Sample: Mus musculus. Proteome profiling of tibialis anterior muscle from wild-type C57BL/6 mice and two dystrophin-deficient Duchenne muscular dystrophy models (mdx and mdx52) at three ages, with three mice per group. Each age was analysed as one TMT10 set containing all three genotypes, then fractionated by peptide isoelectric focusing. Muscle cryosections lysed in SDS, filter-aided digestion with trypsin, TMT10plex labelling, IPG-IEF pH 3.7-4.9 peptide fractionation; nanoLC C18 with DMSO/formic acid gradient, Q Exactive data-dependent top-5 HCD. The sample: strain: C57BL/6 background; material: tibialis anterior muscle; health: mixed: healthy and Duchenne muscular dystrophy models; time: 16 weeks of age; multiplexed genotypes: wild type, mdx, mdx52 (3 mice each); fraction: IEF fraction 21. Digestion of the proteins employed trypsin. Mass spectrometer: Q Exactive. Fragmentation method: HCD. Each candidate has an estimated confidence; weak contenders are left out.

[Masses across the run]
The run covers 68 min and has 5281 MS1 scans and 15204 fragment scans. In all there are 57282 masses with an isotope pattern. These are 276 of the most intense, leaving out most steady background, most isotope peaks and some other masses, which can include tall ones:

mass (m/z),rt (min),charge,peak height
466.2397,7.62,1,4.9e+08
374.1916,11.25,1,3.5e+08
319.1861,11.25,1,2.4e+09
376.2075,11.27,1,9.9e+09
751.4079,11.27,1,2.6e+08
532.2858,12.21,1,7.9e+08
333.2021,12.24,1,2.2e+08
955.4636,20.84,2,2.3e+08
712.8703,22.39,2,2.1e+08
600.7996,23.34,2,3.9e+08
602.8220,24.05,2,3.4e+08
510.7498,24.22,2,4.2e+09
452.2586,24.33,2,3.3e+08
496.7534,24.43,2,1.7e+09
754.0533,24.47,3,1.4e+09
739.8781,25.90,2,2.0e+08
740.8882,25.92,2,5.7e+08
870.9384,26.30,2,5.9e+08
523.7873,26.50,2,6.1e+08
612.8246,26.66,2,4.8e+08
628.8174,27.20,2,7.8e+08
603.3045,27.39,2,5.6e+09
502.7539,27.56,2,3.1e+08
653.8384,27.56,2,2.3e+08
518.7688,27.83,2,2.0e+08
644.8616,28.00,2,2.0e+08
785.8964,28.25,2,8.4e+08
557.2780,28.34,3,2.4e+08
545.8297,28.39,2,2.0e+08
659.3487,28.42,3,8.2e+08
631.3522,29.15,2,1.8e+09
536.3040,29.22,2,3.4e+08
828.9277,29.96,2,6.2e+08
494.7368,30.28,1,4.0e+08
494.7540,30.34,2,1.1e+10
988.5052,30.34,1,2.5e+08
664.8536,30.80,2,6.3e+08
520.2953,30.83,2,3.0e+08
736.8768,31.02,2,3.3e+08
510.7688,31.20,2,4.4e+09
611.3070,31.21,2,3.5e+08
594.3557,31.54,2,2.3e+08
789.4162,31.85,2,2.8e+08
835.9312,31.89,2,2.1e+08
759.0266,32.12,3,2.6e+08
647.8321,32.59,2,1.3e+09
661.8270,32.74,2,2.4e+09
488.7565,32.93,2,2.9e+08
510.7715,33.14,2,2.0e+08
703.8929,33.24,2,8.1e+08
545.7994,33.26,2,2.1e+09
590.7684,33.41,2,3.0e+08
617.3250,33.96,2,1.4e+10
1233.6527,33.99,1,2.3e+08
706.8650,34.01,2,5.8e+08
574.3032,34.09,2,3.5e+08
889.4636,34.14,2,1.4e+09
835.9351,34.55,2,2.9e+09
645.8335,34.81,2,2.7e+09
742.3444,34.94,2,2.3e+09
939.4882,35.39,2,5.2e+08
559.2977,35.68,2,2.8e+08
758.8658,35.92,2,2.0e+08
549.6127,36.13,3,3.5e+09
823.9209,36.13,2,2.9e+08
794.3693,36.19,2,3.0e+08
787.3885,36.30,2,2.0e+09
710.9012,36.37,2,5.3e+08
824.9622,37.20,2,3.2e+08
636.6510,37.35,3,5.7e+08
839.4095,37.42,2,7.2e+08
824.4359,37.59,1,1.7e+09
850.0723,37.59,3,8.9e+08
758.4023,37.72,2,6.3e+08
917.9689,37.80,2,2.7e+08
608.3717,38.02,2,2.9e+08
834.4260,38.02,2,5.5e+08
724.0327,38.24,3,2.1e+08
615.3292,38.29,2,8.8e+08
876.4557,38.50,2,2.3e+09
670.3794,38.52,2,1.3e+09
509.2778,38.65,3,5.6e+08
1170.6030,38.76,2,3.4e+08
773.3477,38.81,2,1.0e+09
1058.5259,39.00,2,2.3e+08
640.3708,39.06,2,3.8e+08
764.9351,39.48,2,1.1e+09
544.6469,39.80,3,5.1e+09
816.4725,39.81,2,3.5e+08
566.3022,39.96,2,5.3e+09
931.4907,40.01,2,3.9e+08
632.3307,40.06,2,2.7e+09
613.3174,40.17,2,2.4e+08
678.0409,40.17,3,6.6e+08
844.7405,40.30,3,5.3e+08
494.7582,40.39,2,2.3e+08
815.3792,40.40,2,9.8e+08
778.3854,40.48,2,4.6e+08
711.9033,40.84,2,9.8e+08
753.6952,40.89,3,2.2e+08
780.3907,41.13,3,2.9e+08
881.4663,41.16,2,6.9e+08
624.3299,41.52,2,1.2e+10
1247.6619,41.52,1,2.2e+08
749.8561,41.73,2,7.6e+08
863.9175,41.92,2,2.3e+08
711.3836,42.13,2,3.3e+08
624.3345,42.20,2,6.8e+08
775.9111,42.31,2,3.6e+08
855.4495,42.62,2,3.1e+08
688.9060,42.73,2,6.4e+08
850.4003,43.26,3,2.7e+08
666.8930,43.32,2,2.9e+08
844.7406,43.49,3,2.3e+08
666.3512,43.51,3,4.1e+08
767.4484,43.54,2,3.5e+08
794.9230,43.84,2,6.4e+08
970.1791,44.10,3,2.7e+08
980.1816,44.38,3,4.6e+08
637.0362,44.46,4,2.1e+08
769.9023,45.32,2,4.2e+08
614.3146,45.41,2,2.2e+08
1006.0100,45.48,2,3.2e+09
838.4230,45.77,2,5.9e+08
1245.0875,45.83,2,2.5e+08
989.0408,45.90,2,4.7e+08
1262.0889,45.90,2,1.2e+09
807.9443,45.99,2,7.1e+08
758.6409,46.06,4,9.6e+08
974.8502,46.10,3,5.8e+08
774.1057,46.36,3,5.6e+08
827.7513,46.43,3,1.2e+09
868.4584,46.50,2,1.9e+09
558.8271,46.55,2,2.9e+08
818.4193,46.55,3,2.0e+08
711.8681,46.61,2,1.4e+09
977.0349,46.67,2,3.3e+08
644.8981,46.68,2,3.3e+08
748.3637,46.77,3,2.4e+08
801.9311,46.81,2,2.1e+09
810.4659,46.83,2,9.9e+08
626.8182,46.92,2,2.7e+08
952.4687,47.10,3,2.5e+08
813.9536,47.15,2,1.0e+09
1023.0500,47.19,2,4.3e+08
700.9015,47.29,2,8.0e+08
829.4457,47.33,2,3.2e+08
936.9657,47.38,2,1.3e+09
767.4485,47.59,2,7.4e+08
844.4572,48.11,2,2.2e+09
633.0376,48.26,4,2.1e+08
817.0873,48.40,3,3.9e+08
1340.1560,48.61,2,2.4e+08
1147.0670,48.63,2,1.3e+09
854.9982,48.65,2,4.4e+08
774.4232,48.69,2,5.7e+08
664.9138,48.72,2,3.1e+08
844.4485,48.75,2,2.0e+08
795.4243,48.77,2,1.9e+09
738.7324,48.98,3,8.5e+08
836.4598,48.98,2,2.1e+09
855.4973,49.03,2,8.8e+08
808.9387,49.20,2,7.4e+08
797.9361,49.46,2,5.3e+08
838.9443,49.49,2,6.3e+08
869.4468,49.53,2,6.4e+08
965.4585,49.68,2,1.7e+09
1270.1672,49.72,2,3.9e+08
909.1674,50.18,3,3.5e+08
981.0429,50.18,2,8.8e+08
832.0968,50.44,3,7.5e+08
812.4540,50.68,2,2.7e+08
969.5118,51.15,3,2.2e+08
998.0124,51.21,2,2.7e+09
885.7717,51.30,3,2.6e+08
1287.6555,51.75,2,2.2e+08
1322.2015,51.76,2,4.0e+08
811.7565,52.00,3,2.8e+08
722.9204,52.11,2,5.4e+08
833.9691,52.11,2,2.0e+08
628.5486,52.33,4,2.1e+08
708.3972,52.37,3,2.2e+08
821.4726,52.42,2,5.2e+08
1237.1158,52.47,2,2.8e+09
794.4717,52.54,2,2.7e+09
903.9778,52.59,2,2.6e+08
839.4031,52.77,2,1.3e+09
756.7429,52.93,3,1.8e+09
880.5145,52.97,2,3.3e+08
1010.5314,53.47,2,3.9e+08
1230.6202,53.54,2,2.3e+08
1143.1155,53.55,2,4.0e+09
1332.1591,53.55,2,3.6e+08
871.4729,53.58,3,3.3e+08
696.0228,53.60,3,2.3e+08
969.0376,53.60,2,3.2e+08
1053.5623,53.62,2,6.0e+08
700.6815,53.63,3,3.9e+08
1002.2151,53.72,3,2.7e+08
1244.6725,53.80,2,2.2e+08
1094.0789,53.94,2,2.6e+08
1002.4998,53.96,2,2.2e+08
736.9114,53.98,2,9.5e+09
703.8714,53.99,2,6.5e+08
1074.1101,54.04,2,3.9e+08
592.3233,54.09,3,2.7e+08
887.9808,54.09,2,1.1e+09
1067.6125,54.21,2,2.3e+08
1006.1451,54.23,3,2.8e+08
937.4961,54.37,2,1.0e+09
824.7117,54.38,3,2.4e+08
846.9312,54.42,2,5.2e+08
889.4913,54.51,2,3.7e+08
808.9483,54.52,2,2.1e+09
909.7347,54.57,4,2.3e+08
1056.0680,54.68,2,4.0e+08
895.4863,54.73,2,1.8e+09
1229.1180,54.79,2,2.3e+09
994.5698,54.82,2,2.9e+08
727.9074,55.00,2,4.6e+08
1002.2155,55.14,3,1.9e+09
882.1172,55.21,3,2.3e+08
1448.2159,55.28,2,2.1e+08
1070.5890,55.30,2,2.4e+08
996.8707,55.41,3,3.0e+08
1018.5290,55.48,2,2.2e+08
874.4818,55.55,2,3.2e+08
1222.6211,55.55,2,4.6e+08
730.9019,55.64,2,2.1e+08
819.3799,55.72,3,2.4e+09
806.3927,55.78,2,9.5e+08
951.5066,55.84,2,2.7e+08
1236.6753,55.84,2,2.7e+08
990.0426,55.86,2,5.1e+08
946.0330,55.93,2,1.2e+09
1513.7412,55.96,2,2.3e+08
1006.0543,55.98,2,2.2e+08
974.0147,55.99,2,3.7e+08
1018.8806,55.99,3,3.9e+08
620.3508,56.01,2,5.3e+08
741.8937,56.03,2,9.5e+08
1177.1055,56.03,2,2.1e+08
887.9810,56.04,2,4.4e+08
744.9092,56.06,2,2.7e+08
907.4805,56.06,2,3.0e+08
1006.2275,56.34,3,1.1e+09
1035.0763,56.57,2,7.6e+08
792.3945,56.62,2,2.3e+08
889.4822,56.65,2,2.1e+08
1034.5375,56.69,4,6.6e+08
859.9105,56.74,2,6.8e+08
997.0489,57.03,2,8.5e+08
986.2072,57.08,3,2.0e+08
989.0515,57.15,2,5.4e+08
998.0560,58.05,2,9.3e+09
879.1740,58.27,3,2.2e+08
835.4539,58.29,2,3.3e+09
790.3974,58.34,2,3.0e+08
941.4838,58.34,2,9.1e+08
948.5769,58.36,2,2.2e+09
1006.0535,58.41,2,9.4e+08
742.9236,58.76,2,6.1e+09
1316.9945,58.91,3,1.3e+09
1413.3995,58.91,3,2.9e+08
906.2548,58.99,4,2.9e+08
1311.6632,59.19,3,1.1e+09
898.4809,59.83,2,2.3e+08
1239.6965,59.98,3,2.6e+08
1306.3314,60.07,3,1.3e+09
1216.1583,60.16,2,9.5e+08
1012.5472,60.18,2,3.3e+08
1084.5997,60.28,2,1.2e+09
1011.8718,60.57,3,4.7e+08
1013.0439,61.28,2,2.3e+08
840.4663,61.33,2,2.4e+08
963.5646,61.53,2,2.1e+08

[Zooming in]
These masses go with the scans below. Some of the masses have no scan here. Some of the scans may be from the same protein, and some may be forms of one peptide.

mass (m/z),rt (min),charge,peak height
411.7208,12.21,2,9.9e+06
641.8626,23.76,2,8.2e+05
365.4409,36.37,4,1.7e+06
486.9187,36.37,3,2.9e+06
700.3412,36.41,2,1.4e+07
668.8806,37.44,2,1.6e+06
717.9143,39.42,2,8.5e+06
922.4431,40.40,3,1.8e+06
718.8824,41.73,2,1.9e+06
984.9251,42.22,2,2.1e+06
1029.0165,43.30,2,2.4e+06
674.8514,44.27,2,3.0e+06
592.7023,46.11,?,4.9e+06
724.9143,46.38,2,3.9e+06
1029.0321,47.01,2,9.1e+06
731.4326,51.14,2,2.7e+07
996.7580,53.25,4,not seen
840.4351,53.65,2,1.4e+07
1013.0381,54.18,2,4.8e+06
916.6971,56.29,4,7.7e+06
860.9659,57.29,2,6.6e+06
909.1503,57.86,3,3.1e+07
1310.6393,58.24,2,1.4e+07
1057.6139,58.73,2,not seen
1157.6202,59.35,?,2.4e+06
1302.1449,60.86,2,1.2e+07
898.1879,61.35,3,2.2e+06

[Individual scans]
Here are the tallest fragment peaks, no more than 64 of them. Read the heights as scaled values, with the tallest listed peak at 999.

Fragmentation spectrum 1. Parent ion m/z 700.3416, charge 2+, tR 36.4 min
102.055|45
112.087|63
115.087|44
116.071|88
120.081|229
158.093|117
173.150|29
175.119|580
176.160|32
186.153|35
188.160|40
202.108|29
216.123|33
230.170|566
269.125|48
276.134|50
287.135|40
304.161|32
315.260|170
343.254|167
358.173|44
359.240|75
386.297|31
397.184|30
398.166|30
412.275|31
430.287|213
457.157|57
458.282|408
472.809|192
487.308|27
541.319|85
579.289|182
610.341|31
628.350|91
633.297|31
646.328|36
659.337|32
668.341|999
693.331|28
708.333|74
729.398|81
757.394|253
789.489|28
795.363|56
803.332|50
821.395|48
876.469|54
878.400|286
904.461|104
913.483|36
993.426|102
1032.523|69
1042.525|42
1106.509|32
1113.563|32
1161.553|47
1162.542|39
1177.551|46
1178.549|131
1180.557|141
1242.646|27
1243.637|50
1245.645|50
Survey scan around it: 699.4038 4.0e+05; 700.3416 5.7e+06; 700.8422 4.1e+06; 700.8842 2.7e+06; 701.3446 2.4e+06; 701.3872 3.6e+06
Proposed peptide: [TMT6plex]-LDM[Oxidation]SEFQER
Confidence: 99%
Other contenders: none found
Fragment ions: imm E = 102.055, imm R-NH3 = 112.087, imm F = 120.081, y1-NH3 = 158.093, y1 = 175.119, tag ion = 230.170, y2-NH3 = 287.135, y2 = 304.161, a1 = 315.260, b1 = 343.254, a2 = 430.287, b2 = 458.282, b3-CH4SO = 541.319, y4 = 579.289, b4-CH4SO = 628.350, precursor-CH4SO(2+) = 668.341, y5 = 708.333, b5-CH4SO = 757.394, y6 = 795.363, b5 = 821.395, y7-CH4SO = 878.400, b6-CH4SO = 904.461, y8-CH4SO = 993.426, b7-CH4SO = 1032.523

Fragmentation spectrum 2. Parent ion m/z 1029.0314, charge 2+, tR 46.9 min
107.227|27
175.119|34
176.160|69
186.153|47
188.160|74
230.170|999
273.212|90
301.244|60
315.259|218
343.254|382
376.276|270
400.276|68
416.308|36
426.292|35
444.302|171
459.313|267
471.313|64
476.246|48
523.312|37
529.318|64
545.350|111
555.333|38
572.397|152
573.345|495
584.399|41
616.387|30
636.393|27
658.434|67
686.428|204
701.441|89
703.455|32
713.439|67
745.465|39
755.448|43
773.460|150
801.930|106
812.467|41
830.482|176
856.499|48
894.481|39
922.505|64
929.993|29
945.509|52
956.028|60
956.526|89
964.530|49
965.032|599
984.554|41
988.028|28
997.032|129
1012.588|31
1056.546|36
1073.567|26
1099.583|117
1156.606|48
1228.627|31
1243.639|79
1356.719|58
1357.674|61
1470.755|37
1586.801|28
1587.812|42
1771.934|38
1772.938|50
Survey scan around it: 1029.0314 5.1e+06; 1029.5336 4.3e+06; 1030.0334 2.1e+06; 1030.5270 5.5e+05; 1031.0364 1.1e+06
Proposed peptide: [TMT6plex]-LTELSM[Oxidation]QDEELM[Oxidation]K[TMT6plex]
Confidence: 99%
Other contenders: none found
Fragment ions: tag ion = 230.170, a1 = 315.259, b1 = 343.254, y1 = 376.276, a2 = 416.308, b2-H2O = 426.292, b2 = 444.302, y2-CH4SO = 459.313, y2 = 523.312, a3 = 545.350, b3-H2O = 555.333, y3-CH4SO = 572.397, b3 = 573.345, y3 = 636.393, a4 = 658.434, b4 = 686.428, y4-CH4SO = 701.441, a5 = 745.465, b5-H2O = 755.448, b5 = 773.460, y5-CH4SO = 830.482, b6-CH4SO = 856.499, y5 = 894.481, y6-CH4SO = 945.509, b7-CH4SO = 984.554, precursor-CH4SO(2+) = 997.032, y7-CH4SO = 1073.567, b8-CH4SO = 1099.583, b9-CH4SO = 1228.627, b10-CH4SO = 1357.674, b11-CH4SO = 1470.755

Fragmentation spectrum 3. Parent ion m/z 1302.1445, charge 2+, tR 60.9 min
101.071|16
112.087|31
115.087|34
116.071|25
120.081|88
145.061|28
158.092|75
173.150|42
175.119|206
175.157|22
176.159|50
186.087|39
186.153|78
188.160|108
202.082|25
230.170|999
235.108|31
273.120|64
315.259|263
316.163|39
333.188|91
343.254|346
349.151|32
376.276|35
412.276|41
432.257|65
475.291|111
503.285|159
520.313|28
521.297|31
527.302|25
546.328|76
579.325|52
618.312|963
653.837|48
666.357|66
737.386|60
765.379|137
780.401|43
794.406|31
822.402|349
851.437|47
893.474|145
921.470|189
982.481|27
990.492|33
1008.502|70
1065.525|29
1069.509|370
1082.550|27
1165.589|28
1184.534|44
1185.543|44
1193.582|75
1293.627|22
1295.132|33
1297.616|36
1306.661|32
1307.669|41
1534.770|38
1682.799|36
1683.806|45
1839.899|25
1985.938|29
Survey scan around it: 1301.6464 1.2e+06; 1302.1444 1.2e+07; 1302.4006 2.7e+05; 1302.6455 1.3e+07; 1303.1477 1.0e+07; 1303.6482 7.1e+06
Proposed peptide: [TMT6plex]-LC[Carbamidomethyl]DFGVSGQLIDSMANSFVGTR
Confidence: 99%
Other contenders: none found
Fragment ions: imm Q = 101.071, imm R-NH3 = 112.087, imm F = 120.081, internal SG = 145.061, y1-NH3 = 158.092, y1 = 175.119, internal GQ = 186.087, internal NS = 202.082, tag ion = 230.170, internal SF = 235.108, internal SGQ = 273.120, a1 = 315.259, y3-NH3 = 316.163, y3 = 333.188, b1 = 343.254, internal NSF = 349.151, y4 = 432.257, a2 = 475.291, b2 = 503.285, y5 = 579.325, b3 = 618.312, y6 = 666.357, a4 = 737.386, b4 = 765.379, y7 = 780.401, a5 = 794.406, b5 = 822.402, y8 = 851.437, a6 = 893.474, b6 = 921.470, y9 = 982.481, b7-H2O = 990.492, b7 = 1008.502, b8 = 1065.525, y10 = 1069.509, a9 = 1165.589, y11 = 1184.534, y11 13C = 1185.543, b9 = 1193.582, precursor-NH3(2+) = 1293.627, y12 = 1297.616, b10 = 1306.661, b10 13C = 1307.669, b12 = 1534.770

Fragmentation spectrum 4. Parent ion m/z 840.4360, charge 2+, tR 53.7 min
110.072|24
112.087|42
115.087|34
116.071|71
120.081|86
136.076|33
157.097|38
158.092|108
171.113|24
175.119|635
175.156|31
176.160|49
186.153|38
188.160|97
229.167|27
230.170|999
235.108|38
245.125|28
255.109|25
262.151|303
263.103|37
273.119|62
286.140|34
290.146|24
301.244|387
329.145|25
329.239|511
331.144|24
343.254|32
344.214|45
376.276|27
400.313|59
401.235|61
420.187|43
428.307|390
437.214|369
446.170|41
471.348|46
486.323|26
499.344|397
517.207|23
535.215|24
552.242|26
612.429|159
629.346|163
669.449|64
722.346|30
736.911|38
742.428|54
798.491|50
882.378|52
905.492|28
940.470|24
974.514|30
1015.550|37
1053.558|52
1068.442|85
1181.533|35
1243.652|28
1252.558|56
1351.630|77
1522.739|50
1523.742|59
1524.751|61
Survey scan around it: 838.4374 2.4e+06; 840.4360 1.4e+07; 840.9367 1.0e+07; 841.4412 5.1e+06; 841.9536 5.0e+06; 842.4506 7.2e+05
Proposed peptide: [TMT6plex]-VVAIGEC[Carbamidomethyl]GLDFDR
Confidence: 99%
Other contenders: none found
Fragment ions: imm R-NH3 = 112.087, imm F = 120.081, y1-NH3 = 158.092, internal VA = 171.113, y1 = 175.119, tag ion = 230.170, internal DF-CO = 235.108, internal DF = 263.103, y2-NH3 = 273.119, internal GLD = 286.140, y2 = 290.146, a1 = 301.244, b1 = 329.239, internal C[Carbamidomethyl]GL = 331.144, a2 = 400.313, y3-NH3 = 420.187, b2 = 428.307, y3 = 437.214, internal C[Carbamidomethyl]GLD = 446.170, a3 = 471.348, b3 = 499.344, y4-NH3 = 535.215, y4 = 552.242, b4 = 612.429, b5 = 669.449, y6 = 722.346, b6 = 798.491, y7 = 882.378, b8 = 1015.550, y9 = 1068.442, y10 = 1181.533, b10 = 1243.652, y11 = 1252.558, y12 = 1351.630

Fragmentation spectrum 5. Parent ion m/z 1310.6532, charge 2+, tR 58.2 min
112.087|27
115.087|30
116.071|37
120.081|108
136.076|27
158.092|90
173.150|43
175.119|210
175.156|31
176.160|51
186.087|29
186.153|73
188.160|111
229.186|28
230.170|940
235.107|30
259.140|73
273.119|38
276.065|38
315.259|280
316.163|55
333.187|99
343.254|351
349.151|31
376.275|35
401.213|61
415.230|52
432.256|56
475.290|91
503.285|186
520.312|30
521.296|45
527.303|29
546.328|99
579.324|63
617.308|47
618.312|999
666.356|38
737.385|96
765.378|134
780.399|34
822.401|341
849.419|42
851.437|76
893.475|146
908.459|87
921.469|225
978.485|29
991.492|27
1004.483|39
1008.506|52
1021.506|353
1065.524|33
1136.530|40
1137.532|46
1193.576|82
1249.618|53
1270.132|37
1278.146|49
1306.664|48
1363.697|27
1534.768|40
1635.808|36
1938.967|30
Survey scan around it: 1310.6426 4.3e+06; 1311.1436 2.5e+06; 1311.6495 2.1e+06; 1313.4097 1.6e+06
Proposed peptide: [TMT6plex]-LC[Carbamidomethyl]DFGVSGQLIDSM[Oxidation]ANSFVGTR at M+1
Confidence: 90%
Other contenders: none found
Fragment ions: imm R-NH3 = 112.087, imm F = 120.081, y1-NH3 = 158.092, y1 = 175.119, internal GQ = 186.087, tag ion = 230.170, internal SF = 235.107, y2-NH3 = 259.140, internal SGQ = 273.119, internal C[Carbamidomethyl]D = 276.065, a1 = 315.259, y3-NH3 = 316.163, y3 = 333.187, b1 = 343.254, internal NSF = 349.151, y4-NH3 = 415.230, y4 = 432.256, a2 = 475.290, b2 = 503.285, y5 = 579.324, b3 = 618.312, y6 = 666.356, a4 = 737.385, b4 = 765.378, y7 = 780.399, b5 = 822.401, y8 = 851.437, a6 = 893.475, b6 = 921.469, b7 = 1008.506, y10-CH4SO = 1021.506, b8 = 1065.524, y11-CH4SO = 1136.530, y11-CH4SO 13C = 1137.532, b9 = 1193.576, y12-CH4SO = 1249.618, precursor-CH4SO(2+) = 1278.146, b10 = 1306.664, b12 = 1534.768

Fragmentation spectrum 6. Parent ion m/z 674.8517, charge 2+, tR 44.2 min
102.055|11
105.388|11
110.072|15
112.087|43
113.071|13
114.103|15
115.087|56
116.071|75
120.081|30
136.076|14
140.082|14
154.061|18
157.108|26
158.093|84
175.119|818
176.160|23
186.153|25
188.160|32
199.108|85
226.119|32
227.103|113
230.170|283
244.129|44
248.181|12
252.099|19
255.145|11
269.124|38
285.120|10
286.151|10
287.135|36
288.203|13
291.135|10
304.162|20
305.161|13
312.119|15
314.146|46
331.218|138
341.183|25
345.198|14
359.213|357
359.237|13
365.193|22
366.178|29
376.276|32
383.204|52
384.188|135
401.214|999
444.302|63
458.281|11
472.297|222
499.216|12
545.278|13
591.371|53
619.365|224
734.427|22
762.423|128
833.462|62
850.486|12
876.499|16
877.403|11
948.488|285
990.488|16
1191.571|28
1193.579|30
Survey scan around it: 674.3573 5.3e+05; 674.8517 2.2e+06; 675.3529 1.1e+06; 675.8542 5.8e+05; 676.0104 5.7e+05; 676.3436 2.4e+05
Proposed peptide: [TMT6plex]-ELFE[Methyl]ADPER
Confidence: 90%
Other contenders: none found
Fragment ions: imm E = 102.055, imm R-NH3 = 112.087, imm F = 120.081, y1-H2O = 157.108, y1-NH3 = 158.093, y1 = 175.119, internal PE-CO = 199.108, internal PE = 227.103, tag ion = 230.170, y2-H2O = 286.151, y2-NH3 = 287.135, internal FE[Methyl] = 291.135, y2 = 304.162, a1 = 331.218, b1 = 359.213, y3-H2O = 383.204, y3-NH3 = 384.188, y3 = 401.214, a2 = 444.302, b2 = 472.297, y4-NH3 = 499.216, a3 = 591.371, b3 = 619.365, a4 = 734.427, b4 = 762.423, b5 = 833.462, y7 = 877.403, b6 = 948.488, y8 = 990.488

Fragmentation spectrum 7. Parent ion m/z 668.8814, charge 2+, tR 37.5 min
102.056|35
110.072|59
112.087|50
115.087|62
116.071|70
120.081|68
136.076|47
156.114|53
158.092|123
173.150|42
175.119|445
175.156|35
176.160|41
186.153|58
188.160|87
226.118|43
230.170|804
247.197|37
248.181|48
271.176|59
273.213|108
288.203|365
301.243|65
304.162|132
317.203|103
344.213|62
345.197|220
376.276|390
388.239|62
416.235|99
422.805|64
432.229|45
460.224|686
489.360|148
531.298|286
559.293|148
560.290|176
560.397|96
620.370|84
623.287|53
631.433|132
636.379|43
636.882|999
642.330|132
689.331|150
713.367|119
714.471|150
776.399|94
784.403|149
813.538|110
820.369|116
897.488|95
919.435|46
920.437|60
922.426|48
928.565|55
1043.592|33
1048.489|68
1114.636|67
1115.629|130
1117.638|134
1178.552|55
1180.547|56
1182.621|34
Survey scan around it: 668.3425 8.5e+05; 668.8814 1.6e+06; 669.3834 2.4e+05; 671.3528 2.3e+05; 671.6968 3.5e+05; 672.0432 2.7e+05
Proposed peptide: [TMT6plex]-DDVM[Oxidation]AALK[TMT6plex]
Confidence: 99%
Other contenders: none found
Fragment ions: tag ion = 230.170, a1 = 317.203, b1 = 345.197, y1 = 376.276, a2 = 432.229, b2 = 460.224, y2 = 489.360, a3 = 531.298, b3 = 559.293, y3 = 560.397, y4 = 631.433, precursor-CH4SO(2+) = 636.882, b4-CH4SO = 642.330, b5-CH4SO = 713.367, y5-CH4SO = 714.471, b6-CH4SO = 784.403, y6-CH4SO = 813.538, b7-CH4SO = 897.488, y7-CH4SO = 928.565
Probable co-eluting peptide: [TMT6plex]-NTDEMVELR, 2+, precursor 668.34. Ions: y1 = 175.119, y2 = 288.203, b3 = 560.290, b4 = 689.331, y6 = 776.399, b5 = 820.369, b6 = 919.435, b7 = 1048.489

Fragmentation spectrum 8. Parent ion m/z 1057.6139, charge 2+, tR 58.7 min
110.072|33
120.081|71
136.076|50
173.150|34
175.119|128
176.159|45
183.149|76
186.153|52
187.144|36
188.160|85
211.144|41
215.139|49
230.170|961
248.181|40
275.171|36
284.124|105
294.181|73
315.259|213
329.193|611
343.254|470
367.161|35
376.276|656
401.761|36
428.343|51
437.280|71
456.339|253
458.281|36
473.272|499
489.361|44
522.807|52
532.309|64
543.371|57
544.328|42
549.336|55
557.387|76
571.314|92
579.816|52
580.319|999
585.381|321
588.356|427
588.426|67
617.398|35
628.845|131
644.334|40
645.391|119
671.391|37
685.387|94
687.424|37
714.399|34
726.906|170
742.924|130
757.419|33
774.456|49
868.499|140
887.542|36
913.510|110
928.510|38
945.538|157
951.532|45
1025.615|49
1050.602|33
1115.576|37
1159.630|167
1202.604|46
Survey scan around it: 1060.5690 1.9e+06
Proposed peptide: [TMT6plex]-LLEPADM[Oxidation]VLLSVPDK[TMT6plex]
Confidence: 99%
Other contenders: none found
Fragment ions: tag ion = 230.170, internal PAD = 284.124, a1 = 315.259, b1 = 343.254, y1 = 376.276, a2 = 428.343, b2 = 456.339, a3 = 557.387, b3 = 585.381, y3 = 588.356, y4 = 687.424, y5 = 774.456, b6 = 868.499, y6 = 887.542, b7-CH4SO = 951.532, precursor-CH4SO(2+) = 1025.615, b8-CH4SO = 1050.602

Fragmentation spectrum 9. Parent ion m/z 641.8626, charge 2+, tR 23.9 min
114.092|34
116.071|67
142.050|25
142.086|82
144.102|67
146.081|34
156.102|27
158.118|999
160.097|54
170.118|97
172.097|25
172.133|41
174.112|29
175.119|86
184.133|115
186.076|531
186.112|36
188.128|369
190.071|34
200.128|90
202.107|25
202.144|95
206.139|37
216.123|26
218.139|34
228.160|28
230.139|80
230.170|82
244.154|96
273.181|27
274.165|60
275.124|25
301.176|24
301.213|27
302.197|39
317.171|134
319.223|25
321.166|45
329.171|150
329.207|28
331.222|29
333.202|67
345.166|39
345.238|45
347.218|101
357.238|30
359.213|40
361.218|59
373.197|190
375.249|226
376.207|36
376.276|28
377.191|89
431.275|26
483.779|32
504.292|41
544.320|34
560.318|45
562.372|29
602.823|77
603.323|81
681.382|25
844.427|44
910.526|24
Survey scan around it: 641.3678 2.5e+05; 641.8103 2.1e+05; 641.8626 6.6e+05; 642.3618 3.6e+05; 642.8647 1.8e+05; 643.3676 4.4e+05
Proposed peptide: unassigned

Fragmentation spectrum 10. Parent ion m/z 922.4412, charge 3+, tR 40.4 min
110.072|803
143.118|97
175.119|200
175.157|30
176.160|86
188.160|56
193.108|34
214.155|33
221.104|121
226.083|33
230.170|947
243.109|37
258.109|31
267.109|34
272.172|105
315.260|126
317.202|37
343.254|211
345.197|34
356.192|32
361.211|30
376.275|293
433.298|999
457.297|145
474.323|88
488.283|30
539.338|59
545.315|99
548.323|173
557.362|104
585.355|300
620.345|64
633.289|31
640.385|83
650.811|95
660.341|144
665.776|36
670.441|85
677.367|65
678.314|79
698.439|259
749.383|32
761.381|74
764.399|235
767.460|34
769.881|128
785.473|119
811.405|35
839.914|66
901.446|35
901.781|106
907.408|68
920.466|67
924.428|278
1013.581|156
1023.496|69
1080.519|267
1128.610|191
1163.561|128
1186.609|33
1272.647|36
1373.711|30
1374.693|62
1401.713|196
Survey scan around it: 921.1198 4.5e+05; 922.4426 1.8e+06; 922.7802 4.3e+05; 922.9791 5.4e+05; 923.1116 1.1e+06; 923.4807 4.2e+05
Proposed peptide: [TMT6plex]-INQISLDDSGEHM[Oxidation]GVC[Carbamidomethyl]SEDGK[TMT6plex]
Confidence: 99%
Other contenders: none found
Fragment ions: imm H = 110.072, tag ion = 230.170, internal NQ = 243.109, internal EH = 267.109, a1 = 315.260, b1 = 343.254, internal NQI = 356.192, y1 = 376.275, y2 = 433.298, b2 = 457.297, y3 = 548.323, a3 = 557.362, b3 = 585.355, y4-NH3 = 660.341, a4 = 670.441, y4 = 677.367, b4 = 698.439, y5 = 764.399, b5-H2O = 767.460, b12(2+) = 769.881, b5 = 785.473, y6-NH3 = 907.408, y6 = 924.428, b7 = 1013.581, y7 = 1023.496, y8 = 1080.519, b8 = 1128.610, y9-CH4SO = 1163.561, a11 = 1373.711, b11 = 1401.713

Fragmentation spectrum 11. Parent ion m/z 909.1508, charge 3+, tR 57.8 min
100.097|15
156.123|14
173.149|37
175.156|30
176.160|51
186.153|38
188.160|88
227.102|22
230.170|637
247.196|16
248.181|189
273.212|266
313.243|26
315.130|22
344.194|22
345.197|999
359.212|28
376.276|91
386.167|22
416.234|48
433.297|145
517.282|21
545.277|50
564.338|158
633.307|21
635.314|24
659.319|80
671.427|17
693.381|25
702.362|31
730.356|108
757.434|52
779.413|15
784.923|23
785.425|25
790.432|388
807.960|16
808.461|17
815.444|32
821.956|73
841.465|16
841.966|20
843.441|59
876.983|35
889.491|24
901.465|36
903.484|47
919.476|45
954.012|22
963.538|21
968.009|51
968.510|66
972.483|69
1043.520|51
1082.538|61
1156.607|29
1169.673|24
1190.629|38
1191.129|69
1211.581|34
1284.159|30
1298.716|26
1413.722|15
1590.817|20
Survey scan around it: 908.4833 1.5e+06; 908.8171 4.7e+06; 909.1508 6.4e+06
Proposed peptide: [TMT6plex]-EGENAK[TMT6plex]M[Oxidation]ENLYTALR[Methyl]NIDR
Confidence: 15%
Other contenders: [TMT6plex]-EGENAK[TMT6plex]M[Oxidation]E[Methyl]NLYTALRNIDR - 10%; [TMT6plex]-EGENAK[TMT6plex]M[Oxidation]ENLYTALRNID[Methyl]R - 10%; something else - 65%
The fragments leave the site open.
Fragment ions (top candidate): tag ion = 230.170, y5(2+) = 344.194, b1 = 359.212, b2 = 416.234, b3 = 545.277, b4 = 659.319, a5 = 702.362, b5 = 730.356, b10 = 1590.817

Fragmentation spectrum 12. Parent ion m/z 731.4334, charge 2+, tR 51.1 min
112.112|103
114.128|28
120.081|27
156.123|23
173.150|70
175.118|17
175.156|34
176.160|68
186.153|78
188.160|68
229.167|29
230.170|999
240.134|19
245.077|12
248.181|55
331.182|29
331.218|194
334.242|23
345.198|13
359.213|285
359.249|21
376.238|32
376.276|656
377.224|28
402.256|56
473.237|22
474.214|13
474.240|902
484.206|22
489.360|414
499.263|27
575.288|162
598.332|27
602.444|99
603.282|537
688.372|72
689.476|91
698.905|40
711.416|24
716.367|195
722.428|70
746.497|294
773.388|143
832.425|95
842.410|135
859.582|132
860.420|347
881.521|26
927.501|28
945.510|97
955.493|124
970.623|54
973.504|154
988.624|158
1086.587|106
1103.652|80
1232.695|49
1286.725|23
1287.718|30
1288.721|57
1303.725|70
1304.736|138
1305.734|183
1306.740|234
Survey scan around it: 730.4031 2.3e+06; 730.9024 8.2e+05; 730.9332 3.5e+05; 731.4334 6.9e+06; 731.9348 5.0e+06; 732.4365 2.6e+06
Proposed peptide: [TMT6plex]-EDELGSILK[TMT6plex]
Confidence: 99%
Other contenders: none found
Fragment ions: tag ion = 230.170, internal DE = 245.077, a1 = 331.218, b1 = 359.213, y1-NH3 = 359.249, y1 = 376.276, b2 = 474.240, y2 = 489.360, a3 = 575.288, y3 = 602.444, b3 = 603.282, a4 = 688.372, y4 = 689.476, b4 = 716.367, precursor-H2O(2+) = 722.428, y5 = 746.497, b5 = 773.388, a6 = 832.425, b6-H2O = 842.410, y6 = 859.582, b6 = 860.420, a7 = 945.510, b7-H2O = 955.493, b7 = 973.504, y7 = 988.624, b8 = 1086.587, y8 = 1103.652

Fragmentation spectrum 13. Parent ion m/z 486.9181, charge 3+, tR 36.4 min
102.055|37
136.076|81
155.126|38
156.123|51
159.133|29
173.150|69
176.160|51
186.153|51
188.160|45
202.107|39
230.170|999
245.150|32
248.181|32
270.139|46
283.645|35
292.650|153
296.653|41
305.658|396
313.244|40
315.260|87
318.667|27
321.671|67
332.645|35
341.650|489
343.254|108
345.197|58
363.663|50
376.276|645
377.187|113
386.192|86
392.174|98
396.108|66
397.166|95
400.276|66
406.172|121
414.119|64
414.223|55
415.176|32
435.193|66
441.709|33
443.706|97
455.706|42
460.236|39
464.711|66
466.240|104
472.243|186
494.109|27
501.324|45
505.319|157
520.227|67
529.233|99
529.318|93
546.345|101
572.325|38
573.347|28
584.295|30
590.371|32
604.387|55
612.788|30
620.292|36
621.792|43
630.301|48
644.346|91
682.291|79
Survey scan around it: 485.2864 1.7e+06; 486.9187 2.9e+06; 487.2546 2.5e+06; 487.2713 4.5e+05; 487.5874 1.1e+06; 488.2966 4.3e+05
Proposed peptide: [TMT6plex]-LTEDEVEK[TMT6plex], carrying a calcium ion in place of two protons (+37.947 Da) at an undetermined site
Confidence: 90%
Other contenders: none found
Fragment ions: imm E = 102.055, tag ion = 230.170, a1 = 315.260, y3(2+) = 321.671, b1 = 343.254, y1 = 376.276, y4-H2O(2+) = 377.187, y4(2+) = 386.192, internal EVE[Cation:Ca] = 396.108, y5-NH3(2+) = 435.193, y5(2+) = 443.706, b3 = 573.347

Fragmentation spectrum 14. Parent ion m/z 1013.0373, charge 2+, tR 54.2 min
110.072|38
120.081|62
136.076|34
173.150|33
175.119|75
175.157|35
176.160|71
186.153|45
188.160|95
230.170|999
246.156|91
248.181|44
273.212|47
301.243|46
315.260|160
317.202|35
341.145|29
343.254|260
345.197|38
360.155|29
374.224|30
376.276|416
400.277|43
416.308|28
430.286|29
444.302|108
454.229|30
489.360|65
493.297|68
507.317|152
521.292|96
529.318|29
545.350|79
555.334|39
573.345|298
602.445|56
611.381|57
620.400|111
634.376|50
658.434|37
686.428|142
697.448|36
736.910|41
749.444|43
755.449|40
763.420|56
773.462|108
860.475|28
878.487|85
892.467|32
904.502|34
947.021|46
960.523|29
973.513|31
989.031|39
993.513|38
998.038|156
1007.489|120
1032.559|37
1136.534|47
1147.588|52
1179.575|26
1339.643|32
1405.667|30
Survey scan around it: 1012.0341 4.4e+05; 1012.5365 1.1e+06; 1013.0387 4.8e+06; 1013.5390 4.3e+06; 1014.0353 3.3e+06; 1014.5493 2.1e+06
Relative to scan 2, the neutral mass is about 31.99 Da lighter. Recurring here: scan 2's b1, b2, b3, b4, b5 and y1.
Proposed peptide: [TMT6plex]-LTELSMQDEELMK[TMT6plex]
Confidence: 99%
Other contenders: none found
Fragment ions: tag ion = 230.170, a1 = 315.260, b1 = 343.254, y1 = 376.276, a2 = 416.308, b2 = 444.302, y2 = 507.317, a3 = 545.350, b3-H2O = 555.334, b3 = 573.345, y3 = 620.400, a4 = 658.434, b4 = 686.428, y4 = 749.444, b5-H2O = 755.449, b5 = 773.462, y5-H2O = 860.475, y5 = 878.487, b6 = 904.502, y6 = 993.513, b7 = 1032.559, b8 = 1147.588, y9 = 1339.643, b10 = 1405.667

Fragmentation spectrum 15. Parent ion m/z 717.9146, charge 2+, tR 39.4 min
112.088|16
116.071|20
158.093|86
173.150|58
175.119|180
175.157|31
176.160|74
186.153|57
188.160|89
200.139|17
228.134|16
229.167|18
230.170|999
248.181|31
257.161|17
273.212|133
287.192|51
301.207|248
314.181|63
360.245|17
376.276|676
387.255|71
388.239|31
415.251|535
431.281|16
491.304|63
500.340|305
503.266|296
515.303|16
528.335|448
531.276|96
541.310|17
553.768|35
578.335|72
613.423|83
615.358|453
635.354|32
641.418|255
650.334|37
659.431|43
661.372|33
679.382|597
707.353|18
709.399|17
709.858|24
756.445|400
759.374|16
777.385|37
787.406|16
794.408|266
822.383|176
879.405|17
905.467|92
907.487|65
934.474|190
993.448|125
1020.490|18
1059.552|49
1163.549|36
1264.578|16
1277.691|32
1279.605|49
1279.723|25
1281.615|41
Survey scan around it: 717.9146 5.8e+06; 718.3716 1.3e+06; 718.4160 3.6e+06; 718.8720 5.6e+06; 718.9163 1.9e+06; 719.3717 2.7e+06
Proposed peptide: [TMT6plex]-QVALDTSDK[TMT6plex]
Confidence: 99%
Other contenders: none found
Fragment ions: tag ion = 230.170, y1 = 376.276, y2 = 491.304, a3 = 500.340, b3 = 528.335, y3 = 578.335, a4 = 613.423, b4 = 641.418, y4-H2O = 661.372, y4 = 679.382, precursor-NH3(2+) = 709.399, b5 = 756.445, y5-NH3 = 777.385, y5 = 794.408, y6 = 907.487, b8 = 1059.552

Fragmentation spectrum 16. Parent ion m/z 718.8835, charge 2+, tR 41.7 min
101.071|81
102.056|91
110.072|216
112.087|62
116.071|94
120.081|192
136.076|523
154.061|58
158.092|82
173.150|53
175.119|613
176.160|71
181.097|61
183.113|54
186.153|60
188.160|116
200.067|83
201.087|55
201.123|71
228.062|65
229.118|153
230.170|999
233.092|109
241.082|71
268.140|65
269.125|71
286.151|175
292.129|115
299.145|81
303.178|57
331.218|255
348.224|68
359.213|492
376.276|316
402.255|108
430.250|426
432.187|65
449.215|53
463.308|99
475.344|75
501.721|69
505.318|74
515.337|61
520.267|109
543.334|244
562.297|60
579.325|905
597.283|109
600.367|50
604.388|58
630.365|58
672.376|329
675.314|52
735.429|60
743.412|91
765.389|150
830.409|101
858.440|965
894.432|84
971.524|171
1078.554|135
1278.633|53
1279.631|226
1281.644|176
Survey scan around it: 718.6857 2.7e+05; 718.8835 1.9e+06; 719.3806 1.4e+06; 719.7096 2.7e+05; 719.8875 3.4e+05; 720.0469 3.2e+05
Proposed peptide: [TMT6plex]-EALEADLYQR
Confidence: 99%
Other contenders: none found
Fragment ions: imm Q = 101.071, imm E = 102.056, imm R-NH3 = 112.087, imm Y = 136.076, y1-NH3 = 158.092, y1 = 175.119, internal EA = 201.087, internal DL-CO = 201.123, internal DL = 229.118, tag ion = 230.170, y2-NH3 = 286.151, internal YQ = 292.129, y2 = 303.178, a1 = 331.218, b1 = 359.213, a2 = 402.255, b2 = 430.250, y3-NH3 = 449.215, a3 = 515.337, b3 = 543.334, y4-NH3 = 562.297, y4 = 579.325, b4 = 672.376, b5 = 743.412, y6 = 765.389, b6 = 858.440, y7 = 894.432, b7 = 971.524, y9 = 1078.554

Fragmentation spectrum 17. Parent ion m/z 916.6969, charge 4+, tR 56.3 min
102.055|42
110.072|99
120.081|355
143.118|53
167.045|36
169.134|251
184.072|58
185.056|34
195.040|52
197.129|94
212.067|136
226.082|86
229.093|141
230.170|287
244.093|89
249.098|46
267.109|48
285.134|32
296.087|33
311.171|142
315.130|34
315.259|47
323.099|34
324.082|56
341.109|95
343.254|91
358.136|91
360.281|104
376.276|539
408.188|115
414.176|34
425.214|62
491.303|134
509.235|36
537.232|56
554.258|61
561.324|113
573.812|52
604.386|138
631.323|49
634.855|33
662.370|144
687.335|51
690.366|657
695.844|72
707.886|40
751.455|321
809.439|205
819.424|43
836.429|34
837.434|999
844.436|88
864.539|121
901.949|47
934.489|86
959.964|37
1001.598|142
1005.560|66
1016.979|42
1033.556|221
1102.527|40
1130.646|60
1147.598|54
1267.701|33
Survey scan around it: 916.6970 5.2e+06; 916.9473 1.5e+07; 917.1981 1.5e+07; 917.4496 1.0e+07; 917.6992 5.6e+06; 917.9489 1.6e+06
Proposed peptide: [TMT6plex]-LW[Dioxidation]EFPVNNEAGLDDDGSEFHEHIFLDK[TMT6plex]
Confidence: 90%
Other contenders: none found
Fragment ions: imm E = 102.055, imm H = 110.072, imm F = 120.081, internal PV-CO = 169.134, internal PV = 197.129, internal NE-H2O = 226.082, internal NN = 229.093, tag ion = 230.170, internal NE = 244.093, internal HE-H2O = 249.098, internal HE = 267.109, internal FH = 285.134, internal PVN = 311.171, internal NEA = 315.130, a1 = 315.259, b1 = 343.254, internal NNE = 358.136, y1 = 376.276, internal EFH = 414.176, internal PVNN = 425.214, y2 = 491.303, internal PVNNE = 554.258, b2 = 561.324, y3 = 604.386, a3 = 662.370, b3 = 690.366, y9(2+) = 707.886, y4 = 751.455, a4 = 809.439, b4-H2O = 819.424, b4 = 837.434, y12(2+) = 844.436, y5 = 864.539, y13(2+) = 901.949, b5 = 934.489, y6 = 1001.598, a6 = 1005.560, y15(2+) = 1016.979, b6 = 1033.556, y7 = 1130.646, b7 = 1147.598, y8 = 1267.701

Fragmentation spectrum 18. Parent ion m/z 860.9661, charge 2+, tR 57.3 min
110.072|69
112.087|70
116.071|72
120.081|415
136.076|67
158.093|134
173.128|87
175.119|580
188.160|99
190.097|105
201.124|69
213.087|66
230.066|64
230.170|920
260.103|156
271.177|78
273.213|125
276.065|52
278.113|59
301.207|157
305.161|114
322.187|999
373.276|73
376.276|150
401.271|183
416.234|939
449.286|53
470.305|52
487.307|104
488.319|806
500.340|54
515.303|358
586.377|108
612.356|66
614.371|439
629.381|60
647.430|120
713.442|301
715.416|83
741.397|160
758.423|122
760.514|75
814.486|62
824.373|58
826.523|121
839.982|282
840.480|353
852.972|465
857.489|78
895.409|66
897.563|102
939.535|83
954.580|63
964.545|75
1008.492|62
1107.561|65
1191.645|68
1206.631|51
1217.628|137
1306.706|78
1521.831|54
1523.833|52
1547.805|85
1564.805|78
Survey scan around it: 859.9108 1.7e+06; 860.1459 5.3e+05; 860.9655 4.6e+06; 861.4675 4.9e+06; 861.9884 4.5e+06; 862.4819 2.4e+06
Proposed peptide: [TMT6plex]-ADVVVLAGAVC[Carbamidomethyl]DFR
Confidence: 99%
Other contenders: none found
Fragment ions: imm R-NH3 = 112.087, imm F = 120.081, y1-NH3 = 158.093, y1 = 175.119, tag ion = 230.170, a1 = 273.213, internal C[Carbamidomethyl]D = 276.065, b1 = 301.207, y2-NH3 = 305.161, y2 = 322.187, b2 = 416.234, a3 = 487.307, b3 = 515.303, a4 = 586.377, b4 = 614.371, b5 = 713.442, y7 = 824.373, b6 = 826.523, y8 = 895.409, b7 = 897.563, b8 = 954.580, y9 = 1008.492, y10 = 1107.561, y11 = 1206.631

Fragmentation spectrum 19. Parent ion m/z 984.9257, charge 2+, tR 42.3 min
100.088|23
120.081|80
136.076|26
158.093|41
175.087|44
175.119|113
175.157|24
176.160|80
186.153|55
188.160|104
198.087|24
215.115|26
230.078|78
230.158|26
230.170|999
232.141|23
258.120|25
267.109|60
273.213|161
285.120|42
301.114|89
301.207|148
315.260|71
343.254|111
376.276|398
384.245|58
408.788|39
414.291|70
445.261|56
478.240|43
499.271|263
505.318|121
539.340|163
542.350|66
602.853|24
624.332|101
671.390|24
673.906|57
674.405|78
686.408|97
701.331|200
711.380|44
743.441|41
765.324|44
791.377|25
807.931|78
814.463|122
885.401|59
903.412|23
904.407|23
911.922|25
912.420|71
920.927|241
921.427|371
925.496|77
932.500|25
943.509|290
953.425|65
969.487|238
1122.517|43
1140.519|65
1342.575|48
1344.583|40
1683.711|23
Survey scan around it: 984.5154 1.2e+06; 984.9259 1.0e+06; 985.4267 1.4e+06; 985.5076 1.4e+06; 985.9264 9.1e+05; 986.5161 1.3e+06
Proposed peptide: no confident match

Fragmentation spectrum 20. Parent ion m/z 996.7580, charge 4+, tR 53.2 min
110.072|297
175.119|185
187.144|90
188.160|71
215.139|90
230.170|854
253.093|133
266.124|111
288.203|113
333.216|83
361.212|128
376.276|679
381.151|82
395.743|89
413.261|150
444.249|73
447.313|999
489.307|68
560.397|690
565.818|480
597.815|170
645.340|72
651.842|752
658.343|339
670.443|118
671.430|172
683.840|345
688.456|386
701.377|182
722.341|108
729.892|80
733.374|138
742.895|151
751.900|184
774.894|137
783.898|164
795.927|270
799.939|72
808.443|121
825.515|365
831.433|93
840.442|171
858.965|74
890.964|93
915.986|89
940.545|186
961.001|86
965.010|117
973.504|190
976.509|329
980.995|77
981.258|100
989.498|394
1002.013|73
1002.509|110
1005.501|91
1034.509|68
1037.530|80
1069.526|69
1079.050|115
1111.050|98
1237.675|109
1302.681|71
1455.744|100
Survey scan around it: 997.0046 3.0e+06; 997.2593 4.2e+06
Proposed peptide: [TMT6plex]-MM[Oxidation]VDK[TMT6plex]DGDVTITNDGATILSMM[Oxidation]DVDHQIAK[TMT6plex]
Confidence: 45%
Other contenders: [TMT6plex]-MM[Oxidation]VDK[TMT6plex]DGDVTITNDGATILSM[Oxidation]MDVDHQIAK[TMT6plex] - 40%; [TMT6plex]-M[Oxidation]MVDK[TMT6plex]DGDVTITNDGATILSMM[Oxidation]DVDHQIAK[TMT6plex] - 5%; [TMT6plex]-M[Oxidation]MVDK[TMT6plex]DGDVTITNDGATILSM[Oxidation]MDVDHQIAK[TMT6plex] - 5%
The fragments leave the site open.
Fragment ions (top candidate): imm H = 110.072, internal TI-CO = 187.144, internal TI = 215.139, tag ion = 230.170, internal DH = 253.093, internal HQ = 266.124, a1 = 333.216, b1 = 361.212, y1 = 376.276, internal DHQ = 381.151, y5(2+) = 413.261, b2-CH4SO = 444.249, y2 = 447.313, y3 = 560.397, b6(2+) = 597.815, internal DK[TMT6plex]DG = 645.340, b4-CH4SO = 658.343, y4-H2O = 670.443, y4-NH3 = 671.430, b8(2+) = 683.840, y4 = 688.456, b4 = 722.341, b9(2+) = 733.374, b10-H2O(2+) = 774.894, b10(2+) = 783.898, y5 = 825.515, b11-H2O(2+) = 831.433, b11(2+) = 840.442, b12(2+) = 890.964, y6 = 940.545, b14(2+) = 1005.501, b16(2+) = 1069.526, b17-H2O(2+) = 1111.050, y9-CH4SO = 1237.675, b8-CH4SO = 1302.681, y11-CH4SO = 1455.744

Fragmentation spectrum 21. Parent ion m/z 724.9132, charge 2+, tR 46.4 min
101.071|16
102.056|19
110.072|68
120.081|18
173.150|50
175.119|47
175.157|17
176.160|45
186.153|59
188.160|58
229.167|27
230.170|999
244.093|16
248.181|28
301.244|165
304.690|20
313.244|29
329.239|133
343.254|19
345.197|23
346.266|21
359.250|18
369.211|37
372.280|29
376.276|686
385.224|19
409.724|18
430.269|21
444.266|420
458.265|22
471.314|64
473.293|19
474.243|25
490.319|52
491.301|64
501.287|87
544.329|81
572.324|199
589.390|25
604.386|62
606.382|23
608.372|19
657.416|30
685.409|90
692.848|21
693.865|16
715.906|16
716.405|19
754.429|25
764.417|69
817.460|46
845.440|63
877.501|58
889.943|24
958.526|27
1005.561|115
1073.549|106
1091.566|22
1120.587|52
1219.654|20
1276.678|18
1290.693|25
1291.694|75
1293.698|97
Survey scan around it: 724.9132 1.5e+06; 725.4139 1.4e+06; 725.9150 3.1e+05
Proposed peptide: [TMT6plex]-VDGALC[Carbamidomethyl]LDK[TMT6plex]
Confidence: 99%
Other contenders: none found
Fragment ions: tag ion = 230.170, internal DGA = 244.093, a1 = 301.244, b1 = 329.239, y1-NH3 = 359.250, y1 = 376.276, b2 = 444.266, a3 = 473.293, y2 = 491.301, b3 = 501.287, a4 = 544.329, b4 = 572.324, y3 = 604.386, a5 = 657.416, b5 = 685.409, precursor-H2O(2+) = 715.906, precursor-NH3(2+) = 716.405, y4 = 764.417, b6 = 845.440, y5 = 877.501, b7 = 958.526, y7 = 1005.561, b8 = 1073.549, y8 = 1120.587

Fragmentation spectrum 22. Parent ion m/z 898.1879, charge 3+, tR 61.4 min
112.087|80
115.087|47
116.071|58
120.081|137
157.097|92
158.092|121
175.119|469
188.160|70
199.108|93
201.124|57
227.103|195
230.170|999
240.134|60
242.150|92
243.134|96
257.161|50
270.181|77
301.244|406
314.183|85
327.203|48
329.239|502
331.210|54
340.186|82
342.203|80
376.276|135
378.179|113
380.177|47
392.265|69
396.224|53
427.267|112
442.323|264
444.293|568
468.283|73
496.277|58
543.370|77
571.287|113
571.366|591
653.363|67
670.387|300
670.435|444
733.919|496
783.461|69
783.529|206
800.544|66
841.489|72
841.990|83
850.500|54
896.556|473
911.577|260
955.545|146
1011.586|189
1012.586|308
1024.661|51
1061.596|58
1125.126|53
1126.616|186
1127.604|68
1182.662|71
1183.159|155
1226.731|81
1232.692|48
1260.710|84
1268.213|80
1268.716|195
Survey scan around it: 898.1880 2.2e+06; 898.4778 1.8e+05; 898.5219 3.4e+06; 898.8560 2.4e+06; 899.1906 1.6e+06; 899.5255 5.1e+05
Proposed peptide: [TMT6plex]-VLEVLQLSDALRDDILPELGVR
Confidence: 99%
Other contenders: none found
Fragment ions: imm R-NH3 = 112.087, internal GV = 157.097, y1-NH3 = 158.092, y1 = 175.119, internal PE-CO = 199.108, internal LS = 201.124, internal PE = 227.103, tag ion = 230.170, internal LQ = 242.150, internal LE = 243.134, y2-NH3 = 257.161, internal LGV = 270.181, a1 = 301.244, y3-NH3 = 314.183, b1 = 329.239, y3 = 331.210, internal LPE = 340.186, internal LEV = 342.203, y4-NH3 = 427.267, b2 = 442.323, y4 = 444.293, internal PELGV = 496.277, a3 = 543.370, b3 = 571.366, y6-NH3 = 653.363, y6 = 670.387, b4 = 670.435, y13(2+) = 733.919, b13(2+) = 841.489, b13(2+) 13C = 841.990, y8 = 896.556, b6 = 911.577, b15(2+) = 955.545, y9 = 1011.586, b7 = 1024.661, y19(2+) = 1061.596, b18(2+) = 1125.126, y10 = 1126.616, y21(2+) = 1182.662, y21(2+) 13C = 1183.159, b9 = 1226.731

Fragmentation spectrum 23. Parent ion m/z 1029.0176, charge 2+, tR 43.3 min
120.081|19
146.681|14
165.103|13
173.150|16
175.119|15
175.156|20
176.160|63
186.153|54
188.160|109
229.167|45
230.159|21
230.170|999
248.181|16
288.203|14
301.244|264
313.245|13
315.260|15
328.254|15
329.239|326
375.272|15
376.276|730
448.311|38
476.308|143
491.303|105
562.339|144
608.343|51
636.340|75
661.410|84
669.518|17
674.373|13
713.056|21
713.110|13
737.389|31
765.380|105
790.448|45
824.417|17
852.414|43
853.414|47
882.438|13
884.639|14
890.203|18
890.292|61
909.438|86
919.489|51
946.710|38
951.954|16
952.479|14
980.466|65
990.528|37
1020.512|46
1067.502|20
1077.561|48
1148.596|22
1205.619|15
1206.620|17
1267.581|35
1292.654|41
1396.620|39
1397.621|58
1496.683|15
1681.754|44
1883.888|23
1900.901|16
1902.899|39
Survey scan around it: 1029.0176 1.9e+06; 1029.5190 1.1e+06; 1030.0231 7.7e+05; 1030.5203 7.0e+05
Proposed peptide: [TMT6plex]-VFC[Carbamidomethyl]ESGASAEEVADK[TMT6plex]
Confidence: 99%
Other contenders: none found
Fragment ions: imm F = 120.081, tag ion = 230.170, a1 = 301.244, b1 = 329.239, y1 = 376.276, a2 = 448.311, b2 = 476.308, y2 = 491.303, y3 = 562.339, a3 = 608.343, b3 = 636.340, y4 = 661.410, a4 = 737.389, b4 = 765.380, y5 = 790.448, a5 = 824.417, b5 = 852.414, b5 13C = 853.414, b6 = 909.438, y6 = 919.489, a7 = 952.479, b7 = 980.466, y7 = 990.528, precursor-NH3(2+) = 1020.512, b8 = 1067.502, y8 = 1077.561, y9 = 1148.596, y10 = 1205.619, y10 13C = 1206.620, b10 = 1267.581, y11 = 1292.654, b11 = 1396.620, b11 13C = 1397.621, b14 = 1681.754

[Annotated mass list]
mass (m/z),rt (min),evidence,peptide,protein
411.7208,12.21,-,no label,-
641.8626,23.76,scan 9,no label,-
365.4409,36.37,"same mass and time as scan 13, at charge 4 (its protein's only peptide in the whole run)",[TMT6plex]-LTEDEVEK[TMT6plex] with a calcium ion in place of two protons (+37.947 Da); the site is not settled,Myl3 (rests on one peptide)
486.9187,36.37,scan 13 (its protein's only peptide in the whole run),"[TMT6plex]-LTEDEVEK[TMT6plex] plus a calcium ion in place of two protons (+37.947 Da), site not determined",Myl3 (rests on one peptide)
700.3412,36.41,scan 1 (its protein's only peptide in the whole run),[TMT6plex]-LDM[Oxidation]SEFQER,Clpb (rests on one peptide)
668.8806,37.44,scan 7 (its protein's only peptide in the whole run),[TMT6plex]-DDVM[Oxidation]AALK[TMT6plex],Tyw3 (rests on one peptide)
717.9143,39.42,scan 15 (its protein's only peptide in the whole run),[TMT6plex]-QVALDTSDK[TMT6plex],Map3k19 (rests on one peptide)
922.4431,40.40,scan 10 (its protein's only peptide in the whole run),[TMT6plex]-INQISLDDSGEHM[Oxidation]GVC[Carbamidomethyl]SEDGK[TMT6plex],Vps41 (rests on one peptide)
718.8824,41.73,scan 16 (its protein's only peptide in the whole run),[TMT6plex]-EALEADLYQR,Xrcc4 (rests on one peptide)
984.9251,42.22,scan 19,no label,-
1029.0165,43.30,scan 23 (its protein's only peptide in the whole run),[TMT6plex]-VFC[Carbamidomethyl]ESGASAEEVADK[TMT6plex],Thnsl1 (rests on one peptide)
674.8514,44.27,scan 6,[TMT6plex]-ELFE[Methyl]ADPER,Gpi
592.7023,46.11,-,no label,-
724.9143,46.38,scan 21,[TMT6plex]-VDGALC[Carbamidomethyl]LDK[TMT6plex],Hpx
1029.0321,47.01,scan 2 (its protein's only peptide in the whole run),[TMT6plex]-LTELSM[Oxidation]QDEELM[Oxidation]K[TMT6plex],Timm10 (rests on one peptide)
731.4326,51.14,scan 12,[TMT6plex]-EDELGSILK[TMT6plex],Pvalb
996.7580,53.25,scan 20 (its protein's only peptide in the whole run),[TMT6plex]-MM[Oxidation]VDK[TMT6plex]DGDVTITNDGATILSMM[Oxidation]DVDHQIAK[TMT6plex] (site uncertain),Cct5 (rests on one peptide)
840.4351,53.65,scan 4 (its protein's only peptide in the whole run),[TMT6plex]-VVAIGEC[Carbamidomethyl]GLDFDR,Tatdn1 (rests on one peptide)
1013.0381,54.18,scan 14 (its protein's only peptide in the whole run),[TMT6plex]-LTELSMQDEELMK[TMT6plex],Timm10 (rests on one peptide)
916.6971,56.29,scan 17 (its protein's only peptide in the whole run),[TMT6plex]-LW[Dioxidation]EFPVNNEAGLDDDGSEFHEHIFLDK[TMT6plex],Mrps31 (rests on one peptide)
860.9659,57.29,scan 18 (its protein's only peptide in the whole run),[TMT6plex]-ADVVVLAGAVC[Carbamidomethyl]DFR,Ilvbl (rests on one peptide)
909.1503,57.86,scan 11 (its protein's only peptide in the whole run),[TMT6plex]-EGENAK[TMT6plex]M[Oxidation]ENLYTALR[Methyl]NIDR (only a guess),"Ank1, if the peptide is right (rests on one peptide)"
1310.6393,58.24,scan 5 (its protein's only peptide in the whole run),[TMT6plex]-LC[Carbamidomethyl]DFGVSGQLIDSM[Oxidation]ANSFVGTR at M+1,Map2k2 (or a close relative) (rests on one peptide)
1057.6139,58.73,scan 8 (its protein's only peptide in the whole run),[TMT6plex]-LLEPADM[Oxidation]VLLSVPDK[TMT6plex],Ehbp1l1 (rests on one peptide)
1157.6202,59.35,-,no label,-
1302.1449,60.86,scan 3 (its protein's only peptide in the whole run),[TMT6plex]-LC[Carbamidomethyl]DFGVSGQLIDSMANSFVGTR,Map2k2 (or a close relative) (rests on one peptide)
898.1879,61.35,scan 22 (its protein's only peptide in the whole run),[TMT6plex]-VLEVLQLSDALRDDILPELGVR,Cars1 (rests on one peptide)